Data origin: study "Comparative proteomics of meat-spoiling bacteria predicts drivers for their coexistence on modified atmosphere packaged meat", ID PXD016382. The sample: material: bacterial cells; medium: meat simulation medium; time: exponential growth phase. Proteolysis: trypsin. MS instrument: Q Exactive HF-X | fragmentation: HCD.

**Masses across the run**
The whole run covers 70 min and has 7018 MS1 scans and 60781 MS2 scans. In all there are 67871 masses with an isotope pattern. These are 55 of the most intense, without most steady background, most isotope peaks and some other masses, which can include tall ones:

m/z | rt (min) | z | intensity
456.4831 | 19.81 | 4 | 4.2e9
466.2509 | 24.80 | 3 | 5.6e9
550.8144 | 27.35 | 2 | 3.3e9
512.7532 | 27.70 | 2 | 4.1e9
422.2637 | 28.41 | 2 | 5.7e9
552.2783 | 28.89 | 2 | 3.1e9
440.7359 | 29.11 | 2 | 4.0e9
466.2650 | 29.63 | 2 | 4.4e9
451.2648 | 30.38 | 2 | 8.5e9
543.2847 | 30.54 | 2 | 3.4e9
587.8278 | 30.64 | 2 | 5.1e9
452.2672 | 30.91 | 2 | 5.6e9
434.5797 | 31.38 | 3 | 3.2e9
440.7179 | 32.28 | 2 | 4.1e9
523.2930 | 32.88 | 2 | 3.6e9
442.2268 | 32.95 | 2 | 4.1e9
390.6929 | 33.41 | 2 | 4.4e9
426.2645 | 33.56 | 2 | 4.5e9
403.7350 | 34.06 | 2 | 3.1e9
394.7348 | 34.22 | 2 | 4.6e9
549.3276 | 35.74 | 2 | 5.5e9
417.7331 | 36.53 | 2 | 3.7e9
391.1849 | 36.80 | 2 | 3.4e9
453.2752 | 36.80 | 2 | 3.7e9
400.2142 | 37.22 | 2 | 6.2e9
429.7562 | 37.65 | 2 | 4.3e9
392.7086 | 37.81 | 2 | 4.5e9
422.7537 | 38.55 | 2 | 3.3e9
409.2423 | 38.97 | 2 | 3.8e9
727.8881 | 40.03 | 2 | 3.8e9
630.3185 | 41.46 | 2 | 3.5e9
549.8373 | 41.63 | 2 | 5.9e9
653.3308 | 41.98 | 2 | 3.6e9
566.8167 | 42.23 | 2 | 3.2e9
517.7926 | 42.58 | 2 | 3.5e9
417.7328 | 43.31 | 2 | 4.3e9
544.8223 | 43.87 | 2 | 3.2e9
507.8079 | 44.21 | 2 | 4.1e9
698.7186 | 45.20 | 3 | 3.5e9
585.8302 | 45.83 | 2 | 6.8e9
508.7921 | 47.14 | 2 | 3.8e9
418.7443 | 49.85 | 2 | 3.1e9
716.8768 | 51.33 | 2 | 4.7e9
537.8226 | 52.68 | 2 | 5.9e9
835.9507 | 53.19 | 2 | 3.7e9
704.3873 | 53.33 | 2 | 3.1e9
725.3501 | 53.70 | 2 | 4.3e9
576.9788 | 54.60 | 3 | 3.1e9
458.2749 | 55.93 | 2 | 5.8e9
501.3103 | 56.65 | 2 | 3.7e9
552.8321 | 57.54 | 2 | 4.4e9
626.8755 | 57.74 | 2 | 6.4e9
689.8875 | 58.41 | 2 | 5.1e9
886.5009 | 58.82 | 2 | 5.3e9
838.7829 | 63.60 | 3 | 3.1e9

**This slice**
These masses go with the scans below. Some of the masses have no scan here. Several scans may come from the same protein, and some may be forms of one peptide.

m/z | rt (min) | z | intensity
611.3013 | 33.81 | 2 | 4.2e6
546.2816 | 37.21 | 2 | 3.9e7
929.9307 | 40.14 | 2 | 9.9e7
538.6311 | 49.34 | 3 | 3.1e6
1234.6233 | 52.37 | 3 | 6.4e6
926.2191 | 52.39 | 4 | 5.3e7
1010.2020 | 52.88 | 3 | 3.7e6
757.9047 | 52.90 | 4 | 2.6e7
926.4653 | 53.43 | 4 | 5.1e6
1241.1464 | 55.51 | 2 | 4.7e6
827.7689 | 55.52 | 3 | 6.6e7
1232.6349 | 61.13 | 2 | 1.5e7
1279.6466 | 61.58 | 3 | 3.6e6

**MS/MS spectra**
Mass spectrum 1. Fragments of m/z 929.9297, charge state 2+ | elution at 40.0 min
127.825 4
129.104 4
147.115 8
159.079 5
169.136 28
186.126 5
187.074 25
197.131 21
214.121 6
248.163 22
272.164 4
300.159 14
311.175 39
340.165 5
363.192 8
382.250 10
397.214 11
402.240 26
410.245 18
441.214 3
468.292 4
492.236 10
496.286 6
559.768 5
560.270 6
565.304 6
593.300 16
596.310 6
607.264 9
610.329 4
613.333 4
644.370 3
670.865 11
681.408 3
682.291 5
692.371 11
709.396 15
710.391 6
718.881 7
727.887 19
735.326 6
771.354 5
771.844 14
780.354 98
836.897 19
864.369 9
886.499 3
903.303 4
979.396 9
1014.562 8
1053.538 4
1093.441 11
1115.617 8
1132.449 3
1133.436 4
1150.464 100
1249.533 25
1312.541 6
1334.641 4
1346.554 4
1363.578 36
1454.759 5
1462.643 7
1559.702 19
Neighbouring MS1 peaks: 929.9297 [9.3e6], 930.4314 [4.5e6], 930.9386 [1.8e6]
Peak annotations:
y1 +K	147.12
y2 +T	248.16
y3 +D	363.19
y4 +E	492.24
y5 +D	607.26
y6 +Q	735.33
y7 +E	864.37
y8 +D	979.40
y9 +N	1093.44
y10 +G	1150.46
y11 +V	1249.53
y12 +N	1363.58
y12++	682.29
y13 +V	1462.64
y14 +P	1559.70
y14++	780.35
y15++ +L	836.90
b2 +GE	187.07
b3 +L	300.16
b4 +P	397.21
b5 +V	496.29
b6 +N	610.33
b7 +V	709.40
y1-H2O	129.10
y10-H2O	1132.45
y10-NH3	1133.44
y12-NH3	1346.55
y14-H2O++	771.35
y14-NH3++	771.84
b6-NH3	593.30
b7-NH3	692.37
a2	159.08
a3	272.16
int(PV-CO)	169.14
int(VN-CO)	186.13
int(PV)	197.13
int(VN)	214.12
int(PVN)	311.18
int(PVNV)	410.25
Assignment: GELPVNVGNDEQDEDTK, confident

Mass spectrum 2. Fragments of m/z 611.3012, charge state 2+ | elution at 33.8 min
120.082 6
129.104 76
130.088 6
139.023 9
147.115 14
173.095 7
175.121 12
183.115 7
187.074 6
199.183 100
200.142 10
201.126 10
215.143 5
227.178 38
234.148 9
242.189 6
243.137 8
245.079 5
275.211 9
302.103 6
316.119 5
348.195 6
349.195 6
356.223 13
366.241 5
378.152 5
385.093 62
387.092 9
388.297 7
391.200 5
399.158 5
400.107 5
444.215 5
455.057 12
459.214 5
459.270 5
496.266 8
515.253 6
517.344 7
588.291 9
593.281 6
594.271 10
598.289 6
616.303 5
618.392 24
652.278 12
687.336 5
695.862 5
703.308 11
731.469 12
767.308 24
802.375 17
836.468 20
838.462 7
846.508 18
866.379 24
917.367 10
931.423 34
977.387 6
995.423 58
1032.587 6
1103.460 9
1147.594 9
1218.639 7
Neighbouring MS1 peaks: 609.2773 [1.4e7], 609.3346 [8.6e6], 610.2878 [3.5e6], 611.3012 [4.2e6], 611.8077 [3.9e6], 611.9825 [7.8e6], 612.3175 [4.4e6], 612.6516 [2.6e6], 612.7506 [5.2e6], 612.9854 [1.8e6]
Peak annotations:
y1 +R	175.12
y3 +SE	391.20
y5 +NM[Oxidation]	652.28
y6 +D	767.31
y7 +V	866.38
y8 +E	995.42
b2 +LI	227.18
b3 +E	356.22
y6-CH4SO	703.31
y7-CH4SO	802.38
y8-CH4SO	931.42
a2	199.18
Assignment: LIEVDNM[Oxidation]SER, confident

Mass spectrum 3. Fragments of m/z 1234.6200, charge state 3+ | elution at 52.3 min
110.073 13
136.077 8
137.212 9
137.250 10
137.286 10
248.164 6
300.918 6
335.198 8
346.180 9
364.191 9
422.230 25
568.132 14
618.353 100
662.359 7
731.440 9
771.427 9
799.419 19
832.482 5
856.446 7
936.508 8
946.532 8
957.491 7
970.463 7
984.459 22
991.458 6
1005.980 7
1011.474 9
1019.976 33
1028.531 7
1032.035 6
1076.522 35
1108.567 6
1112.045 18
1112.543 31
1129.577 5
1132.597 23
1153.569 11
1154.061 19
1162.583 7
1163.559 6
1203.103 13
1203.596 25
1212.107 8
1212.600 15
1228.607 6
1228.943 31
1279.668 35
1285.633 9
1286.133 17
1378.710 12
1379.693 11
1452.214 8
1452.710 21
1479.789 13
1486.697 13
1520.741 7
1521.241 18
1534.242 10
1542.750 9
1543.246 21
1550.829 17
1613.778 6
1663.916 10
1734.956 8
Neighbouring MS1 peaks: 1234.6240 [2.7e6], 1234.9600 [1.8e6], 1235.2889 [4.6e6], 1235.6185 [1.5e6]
Peak annotations:
y2 +TK	248.16
y3 +S	335.20
y4 +S	422.23
y6 +PV	618.35
y7 +L	731.44
y8 +T	832.48
y9 +N	946.53
y11 +GE	1132.60
y12 +F	1279.67
y14 +TV	1479.79
y15 +A	1550.83
y16 +I	1663.92
y17 +A	1734.96
y18++ +H	936.51
y22++	1108.57
y30++	1452.21
y31++ +H	1520.74
b3 +ISY	364.19
b6 +INA	662.36
b7 +H	799.42
b8 +G	856.45
b9 +T	957.49
b10 +A	1028.53
b11 +T	1129.58
b15	1486.70
b20++	984.46
b21++ +A	1019.98
b22++ +I	1076.52
b23++ +A	1112.05
b25++ +TV	1212.11
b26++ +F	1285.63
b31++	1542.75
b3-H2O	346.18
b11-NH3	1112.54
b21-NH3++	1011.47
b24-H2O++	1153.57
b24-NH3++	1154.06
b25-H2O++	1203.10
b25-NH3++	1203.60
b31-NH3++	1534.24
a7	771.43
precursor-H2O+++	1228.61
precursor-NH3+++	1228.94
imm(H)	110.07
imm(Y)	136.08
b25++ isotope	1212.60
b26++ isotope	1286.13
y30++ isotope	1452.71
y31++ isotope	1521.24
b31++ isotope	1543.25
Assignment: ISYINAHGTATGANDSGEAHAIATVFGENTLPVSSTK, confident

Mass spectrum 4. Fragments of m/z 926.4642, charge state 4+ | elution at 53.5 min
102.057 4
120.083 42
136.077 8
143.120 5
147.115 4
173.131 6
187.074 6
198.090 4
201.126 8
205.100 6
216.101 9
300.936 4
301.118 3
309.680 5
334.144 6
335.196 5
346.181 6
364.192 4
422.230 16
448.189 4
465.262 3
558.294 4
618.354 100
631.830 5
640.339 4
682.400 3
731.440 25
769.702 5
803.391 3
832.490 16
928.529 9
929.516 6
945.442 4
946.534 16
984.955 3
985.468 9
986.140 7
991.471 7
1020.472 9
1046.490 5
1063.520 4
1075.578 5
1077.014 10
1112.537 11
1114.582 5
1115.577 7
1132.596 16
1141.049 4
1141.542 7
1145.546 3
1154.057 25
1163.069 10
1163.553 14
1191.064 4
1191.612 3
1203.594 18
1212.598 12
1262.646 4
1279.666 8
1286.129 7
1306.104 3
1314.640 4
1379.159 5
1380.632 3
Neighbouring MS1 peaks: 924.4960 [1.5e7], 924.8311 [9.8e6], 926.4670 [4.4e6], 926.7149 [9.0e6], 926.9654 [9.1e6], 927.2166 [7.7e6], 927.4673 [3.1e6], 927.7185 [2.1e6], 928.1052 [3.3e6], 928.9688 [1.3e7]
Peak annotations:
y1 +K	147.12
y3 +ST	335.20
y4 +S	422.23
y6 +PV	618.35
y6++	309.68
y7 +L	731.44
y8 +T	832.49
y9 +N	946.53
y10 +E	1075.58
y11 +G	1132.60
y12 +F	1279.67
y12++	640.34
b2 +IS	201.13
b3 +Y	364.19
b20++	984.96
b21++ +A	1020.47
b22++ +I	1077.01
b23++ +A	1112.54
b25++ +TV	1212.60
b26++ +F	1286.13
b27++ +G	1314.64
b28++ +E	1379.16
b30+++ +NT	991.47
y9-H2O	928.53
y9-NH3	929.52
y9-NH3++	465.26
y11-H2O	1114.58
y11-NH3	1115.58
y11-NH3++	558.29
y12-NH3	1262.65
y12-NH3++	631.83
b3-H2O	346.18
b24-H2O++	1154.06
b25-H2O++	1203.59
a2	173.13
int(N[Deamidated]A)	187.07
int(NT-H2O)	198.09
int(FG)	205.10
int(NT)	216.10
int(AND)	301.12
int(FGE)	334.14
int(FGEN)	448.19
imm(E)	102.06
imm(F)	120.08
imm(Y)	136.08
Assignment: ISYIN[Deamidated]AHGTATGANDSGEAHAIATVFGENTLPVSSTK, possible / ISYINAHGTATGAN[Deamidated]DSGEAHAIATVFGENTLPVSSTK, possible
Positional isomers that this scan does not fully resolve.

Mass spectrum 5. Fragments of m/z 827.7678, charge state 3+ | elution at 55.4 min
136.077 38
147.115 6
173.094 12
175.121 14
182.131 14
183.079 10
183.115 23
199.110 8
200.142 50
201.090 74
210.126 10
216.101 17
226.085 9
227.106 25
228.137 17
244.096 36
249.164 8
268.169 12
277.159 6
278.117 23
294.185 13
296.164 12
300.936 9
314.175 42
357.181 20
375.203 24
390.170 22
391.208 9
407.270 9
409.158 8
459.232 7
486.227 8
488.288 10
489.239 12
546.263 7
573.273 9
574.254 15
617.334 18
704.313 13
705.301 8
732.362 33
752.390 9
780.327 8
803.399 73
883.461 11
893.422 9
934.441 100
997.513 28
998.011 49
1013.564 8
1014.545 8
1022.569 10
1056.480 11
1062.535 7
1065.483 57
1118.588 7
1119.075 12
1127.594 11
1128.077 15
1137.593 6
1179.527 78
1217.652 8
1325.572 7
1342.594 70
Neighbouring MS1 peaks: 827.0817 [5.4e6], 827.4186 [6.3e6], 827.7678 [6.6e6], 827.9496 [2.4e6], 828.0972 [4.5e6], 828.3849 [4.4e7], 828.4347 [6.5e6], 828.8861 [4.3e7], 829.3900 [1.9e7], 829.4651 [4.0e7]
Peak annotations:
y1 +K	147.12
y2 +F	294.19
y3 +I	407.27
y10	1013.56
y12 +GF	1217.65
y17++	883.46
b2 +QV	228.14
y2-NH3	277.16
y21-NH3++	1119.08
b2-H2O	210.13
a2	200.14
imm(Y)	136.08
Assignment: QVPEYVLSANYGFGGHNAAVIFK, probable
Probable co-eluting peptide: EAIYNMMADEIAER, charge 2, m/z 828.38; its peaks: y1 175.12, b2 201.09, b3 314.18, y3 375.20, y4 488.29, y5 617.33, y6 732.36, y7 803.40, y8 934.44, y9 1065.48, y10 1179.53, y11 1342.59

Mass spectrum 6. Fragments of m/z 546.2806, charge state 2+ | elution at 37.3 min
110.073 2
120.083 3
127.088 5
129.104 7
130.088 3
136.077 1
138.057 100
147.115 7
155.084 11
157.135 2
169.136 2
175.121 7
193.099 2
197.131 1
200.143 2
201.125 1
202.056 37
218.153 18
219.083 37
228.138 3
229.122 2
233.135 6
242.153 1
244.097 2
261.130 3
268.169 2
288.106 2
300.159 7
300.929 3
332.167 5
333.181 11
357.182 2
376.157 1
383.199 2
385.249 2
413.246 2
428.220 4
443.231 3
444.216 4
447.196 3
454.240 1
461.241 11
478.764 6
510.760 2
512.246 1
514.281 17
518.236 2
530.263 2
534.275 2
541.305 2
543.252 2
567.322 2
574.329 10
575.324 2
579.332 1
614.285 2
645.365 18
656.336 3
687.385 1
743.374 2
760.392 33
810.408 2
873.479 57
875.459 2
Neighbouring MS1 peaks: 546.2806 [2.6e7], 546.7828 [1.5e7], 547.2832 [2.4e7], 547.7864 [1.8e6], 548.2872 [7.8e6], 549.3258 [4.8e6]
Peak annotations:
y1 +K	147.12
y2 +A	218.15
y3 +D	333.18
y4 +Q	461.24
y5 +L	574.33
y6 +A	645.37
y7 +D	760.39
y8 +L	873.48
y9++ +M[Oxidation]	510.76
b2 +AM[Oxidation]	219.08
b3 +L	332.17
b4 +D	447.20
b5 +A	518.24
y1-H2O	129.10
y1-NH3	130.09
y2-H2O	200.14
y2-NH3	201.13
y4-H2O	443.23
y4-NH3	444.22
y7-NH3	743.37
y9-CH4SO++	478.76
b2-CH4SO	155.08
b3-CH4SO	268.17
b4-CH4SO	383.20
b6-CH4SO	567.32
b8-CH4SO	810.41
precursor-CH4SO++	514.28
int(LD)	229.12
int(M[Oxidation]L-CO)	233.14
int(LQ)	242.15
int(QD)	244.10
int(M[Oxidation]L)	261.13
int(LDA)	300.16
int(LQD)	357.18
int(M[Oxidation]LD)	376.16
int(LDAL)	413.25
int(DALQ)	428.22
Assignment: AM[Oxidation]LDALQDAK, confident

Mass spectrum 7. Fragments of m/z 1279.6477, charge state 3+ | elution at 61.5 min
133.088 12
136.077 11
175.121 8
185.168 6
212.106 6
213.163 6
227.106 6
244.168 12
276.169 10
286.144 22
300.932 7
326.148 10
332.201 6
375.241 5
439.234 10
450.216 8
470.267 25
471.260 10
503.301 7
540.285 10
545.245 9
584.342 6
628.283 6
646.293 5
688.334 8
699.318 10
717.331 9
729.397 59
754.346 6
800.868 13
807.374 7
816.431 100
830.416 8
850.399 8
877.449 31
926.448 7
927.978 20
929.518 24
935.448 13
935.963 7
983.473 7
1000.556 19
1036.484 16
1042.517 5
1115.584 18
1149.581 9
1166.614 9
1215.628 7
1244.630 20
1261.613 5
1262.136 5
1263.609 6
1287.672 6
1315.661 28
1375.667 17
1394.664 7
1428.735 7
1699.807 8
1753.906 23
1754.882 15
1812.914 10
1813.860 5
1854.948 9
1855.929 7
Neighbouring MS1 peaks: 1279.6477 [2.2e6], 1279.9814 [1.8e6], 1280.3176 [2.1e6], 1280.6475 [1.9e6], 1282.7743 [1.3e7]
Peak annotations:
y1 +R	175.12
y2 +T	276.17
y3 +V	375.24
y4 +Q	503.30
y6 +PE	729.40
y7 +S	816.43
y8 +I	929.52
y9 +A	1000.56
y10 +D	1115.58
y11 +E	1244.63
y12 +A	1315.66
y13 +L	1428.74
y16 +PNN	1753.91
y16++	877.45
y17 +T	1854.95
y17++	927.98
b3 +DGL	286.14
b6 +MGA	545.25
b7 +T	646.29
b8 +A	717.33
b9 +L	830.42
b17++	800.87
b18 +V	1699.81
b18++	850.40
b20++ +IG	935.45
b22++ +IT	1042.52
b7-H2O	628.28
b8-H2O	699.32
b20-H2O++	926.45
int(VI-CO)	185.17
int(PN)	212.11
int(VI)	213.16
int(PE)	227.11
int(PNN)	326.15
int(PNNL)	439.23
Assignment: DGLMGATALSTMAHGGEVIGITPNNLAEDAISPEQVTR, confident

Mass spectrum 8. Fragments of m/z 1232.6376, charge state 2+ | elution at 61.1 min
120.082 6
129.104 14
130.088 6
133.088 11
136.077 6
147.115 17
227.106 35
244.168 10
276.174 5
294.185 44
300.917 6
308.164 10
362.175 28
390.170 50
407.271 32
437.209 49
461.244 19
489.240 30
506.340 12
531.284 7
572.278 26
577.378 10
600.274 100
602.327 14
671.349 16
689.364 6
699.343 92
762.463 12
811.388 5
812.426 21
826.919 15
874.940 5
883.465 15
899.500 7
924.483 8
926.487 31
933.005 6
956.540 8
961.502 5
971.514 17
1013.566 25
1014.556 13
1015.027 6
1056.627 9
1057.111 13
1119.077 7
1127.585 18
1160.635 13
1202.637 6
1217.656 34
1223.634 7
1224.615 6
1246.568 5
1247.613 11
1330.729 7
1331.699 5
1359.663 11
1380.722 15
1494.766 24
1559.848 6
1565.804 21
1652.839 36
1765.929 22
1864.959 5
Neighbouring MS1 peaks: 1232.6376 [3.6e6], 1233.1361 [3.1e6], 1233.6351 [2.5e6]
Against scan 5, the neutral mass is about 17.02 Da lighter. The peaks in common include scan 5's y1, y2, y3, y10, y12 and y17++.
Peak annotations:
y1 +K	147.12
y2 +F	294.19
y3 +I	407.27
y4 +V	506.34
y5 +A	577.38
y7 +NA	762.46
y9 +GH	956.54
y10 +G	1013.57
y11 +F	1160.64
y12 +G	1217.66
y13 +Y	1380.72
y14 +N	1494.77
y15 +A	1565.80
y16 +S	1652.84
y16++	826.92
y17 +L	1765.93
y17++	883.47
y18++ +V	933.01
y21++ +PEY	1127.59
b3 +[Gln->pyro-Glu]-QVP	308.16
b4 +E	437.21
b5 +Y	600.27
b6 +V	699.34
b7 +L	812.43
b11	1247.61
y1-H2O	129.10
y1-NH3	130.09
y2-H2O	276.17
y18-NH3++	924.48
y21-NH3++	1119.08
a5	572.28
a6	671.35
precursor-H2O++	1223.63
int(PE)	227.11
int(PEY)	390.17
int(VPEY)	489.24
int(PEYVL)	602.33
int(PEYVLS)	689.36
imm(F)	120.08
imm(Y)	136.08
Assignment: [Gln->pyro-Glu]-QVPEYVLSANYGFGGHNAAVIFK, confident

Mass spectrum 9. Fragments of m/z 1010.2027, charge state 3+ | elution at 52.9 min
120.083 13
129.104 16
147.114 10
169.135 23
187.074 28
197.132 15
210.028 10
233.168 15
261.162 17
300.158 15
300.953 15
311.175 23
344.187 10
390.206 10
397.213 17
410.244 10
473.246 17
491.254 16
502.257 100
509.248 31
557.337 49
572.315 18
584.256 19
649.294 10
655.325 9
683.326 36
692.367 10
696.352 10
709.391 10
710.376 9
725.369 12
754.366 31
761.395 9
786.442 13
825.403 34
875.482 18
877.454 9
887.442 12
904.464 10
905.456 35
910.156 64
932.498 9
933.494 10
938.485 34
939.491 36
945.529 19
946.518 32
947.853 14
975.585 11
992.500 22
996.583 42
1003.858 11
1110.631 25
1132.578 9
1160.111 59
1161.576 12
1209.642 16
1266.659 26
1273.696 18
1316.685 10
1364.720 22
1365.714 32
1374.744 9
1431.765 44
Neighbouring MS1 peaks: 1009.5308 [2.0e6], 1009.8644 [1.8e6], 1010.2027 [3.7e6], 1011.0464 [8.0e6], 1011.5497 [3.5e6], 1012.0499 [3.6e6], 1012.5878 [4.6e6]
Peak annotations:
y1 +K	147.11
y9	975.59
y21++	1160.11
y22++ +V	1209.64
y23++ +N	1266.66
y25++ +PV	1364.72
b2 +GE	187.07
b3 +L	300.16
b4 +P	397.21
b7 +VNV	709.39
y1-H2O	129.10
b7-NH3	692.37
precursor-H2O+++	1003.86
Assignment: GELPVNVGNDEQDEDTKVINLVTTATKK as its M+1 isotope, probable

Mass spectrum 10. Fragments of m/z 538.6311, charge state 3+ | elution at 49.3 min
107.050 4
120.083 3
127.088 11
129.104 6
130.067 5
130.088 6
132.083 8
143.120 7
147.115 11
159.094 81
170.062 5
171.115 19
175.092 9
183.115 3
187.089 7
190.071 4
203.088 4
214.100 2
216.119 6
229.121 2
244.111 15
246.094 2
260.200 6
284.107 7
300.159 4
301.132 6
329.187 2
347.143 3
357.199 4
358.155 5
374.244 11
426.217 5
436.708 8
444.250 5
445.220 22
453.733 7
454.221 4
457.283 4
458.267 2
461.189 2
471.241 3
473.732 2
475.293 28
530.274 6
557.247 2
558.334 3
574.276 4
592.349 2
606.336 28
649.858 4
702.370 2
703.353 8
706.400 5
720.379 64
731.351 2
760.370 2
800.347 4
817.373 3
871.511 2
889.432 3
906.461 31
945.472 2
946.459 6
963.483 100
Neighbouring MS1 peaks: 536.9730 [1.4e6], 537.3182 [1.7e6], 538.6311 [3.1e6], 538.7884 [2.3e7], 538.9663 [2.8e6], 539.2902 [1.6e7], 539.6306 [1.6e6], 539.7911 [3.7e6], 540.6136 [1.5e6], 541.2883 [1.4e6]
Peak annotations:
y1 +K	147.12
y4 +PAE	444.25
y11++	592.35
y12++ +D	649.86
y13++ +L	706.40
b2 +AM	203.09
y1-H2O	129.10
y1-NH3	130.09
y3-H2O	329.19
a2	175.09
Assignment: AMLDALQDAKLPAEK, probable

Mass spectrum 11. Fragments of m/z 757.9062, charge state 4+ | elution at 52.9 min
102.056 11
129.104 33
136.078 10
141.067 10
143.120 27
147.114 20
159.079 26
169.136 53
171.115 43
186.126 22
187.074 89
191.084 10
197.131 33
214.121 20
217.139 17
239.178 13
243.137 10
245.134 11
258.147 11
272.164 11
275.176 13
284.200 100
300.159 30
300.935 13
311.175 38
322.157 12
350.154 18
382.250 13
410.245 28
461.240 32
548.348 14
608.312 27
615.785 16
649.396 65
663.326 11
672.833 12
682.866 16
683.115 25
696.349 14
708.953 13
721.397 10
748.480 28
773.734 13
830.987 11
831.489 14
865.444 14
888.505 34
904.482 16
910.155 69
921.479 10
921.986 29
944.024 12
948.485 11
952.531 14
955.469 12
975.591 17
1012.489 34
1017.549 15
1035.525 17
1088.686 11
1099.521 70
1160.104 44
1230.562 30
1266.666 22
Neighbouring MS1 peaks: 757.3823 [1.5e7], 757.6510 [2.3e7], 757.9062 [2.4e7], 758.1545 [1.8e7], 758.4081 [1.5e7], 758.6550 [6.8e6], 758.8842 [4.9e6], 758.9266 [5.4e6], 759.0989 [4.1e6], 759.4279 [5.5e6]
Peak annotations:
y1 +K	147.11
y5	548.35
y6 +T	649.40
y6+++	217.14
y9 +NLV	975.59
y10 +I	1088.69
y13++ +TKV	708.95
y15++ +ED	830.99
y16++ +D	888.51
y17++ +Q	952.53
y21++	1160.10
y21+++	773.73
y23++ +NV	1266.67
y25+++ +PV	910.16
y25++++	682.87
b2 +GE	187.07
b3 +L	300.16
y1-H2O	129.10
y17-NH3++	944.02
a2	159.08
a3	272.16
int(PVN)	311.18
int(PVNV)	410.25
imm(E)	102.06
y25++++ isotope	683.12
y15++ isotope	831.49
Assignment: GELPVNVGNDEQDEDTKVINLVTTATKK as its M+1 isotope, probable

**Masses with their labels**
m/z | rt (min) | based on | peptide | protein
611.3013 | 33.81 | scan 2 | LIEVDNM[Oxidation]SER | Cytokinin riboside 5'-monophosphate phosphoribohydrolase (A0AB35G2E7)
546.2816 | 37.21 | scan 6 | AM[Oxidation]LDALQDAK | fabF
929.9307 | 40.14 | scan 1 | GELPVNVGNDEQDEDTK | fabF
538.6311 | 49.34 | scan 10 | AMLDALQDAKLPAEK | fabF
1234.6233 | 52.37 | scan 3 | ISYINAHGTATGANDSGEAHAIATVFGENTLPVSSTK | fabF
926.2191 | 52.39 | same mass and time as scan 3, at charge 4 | ISYINAHGTATGANDSGEAHAIATVFGENTLPVSSTK | fabF
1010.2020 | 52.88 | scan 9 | GELPVNVGNDEQDEDTKVINLVTTATKK as its M+1 isotope | fabF
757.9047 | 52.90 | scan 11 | GELPVNVGNDEQDEDTKVINLVTTATKK as its M+1 isotope | fabF
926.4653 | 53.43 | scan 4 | ISYIN[Deamidated]AHGTATGANDSGEAHAIATVFGENTLPVSSTK (only a guess) | fabF, if the peptide is right
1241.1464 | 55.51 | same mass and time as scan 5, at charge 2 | QVPEYVLSANYGFGGHNAAVIFK | fabF
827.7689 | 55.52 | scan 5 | QVPEYVLSANYGFGGHNAAVIFK | fabF
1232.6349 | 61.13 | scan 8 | [Gln->pyro-Glu]-QVPEYVLSANYGFGGHNAAVIFK | fabF
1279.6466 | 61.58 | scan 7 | DGLMGATALSTMAHGGEVIGITPNNLAEDAISPEQVTR | Cytokinin riboside 5'-monophosphate phosphoribohydrolase (A0AB35G2E7)

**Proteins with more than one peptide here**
- Scans 1, 3, 5, 6, 8, 9, 10 and 11: 6 peptides of 3-oxoacyl-[acyl-carrier-protein] synthase 2 (fabF, A0AB35FXD6). These scans cover residues 288-339 and 364-414 of its 420 residues. Scan 4 may belong here too.
- Scans 2 and 7: 2 peptides of Cytokinin riboside 5'-monophosphate phosphoribohydrolase (KII88_09470, A0AB35G2E7). These scans cover residues 45-92 of its 191 residues.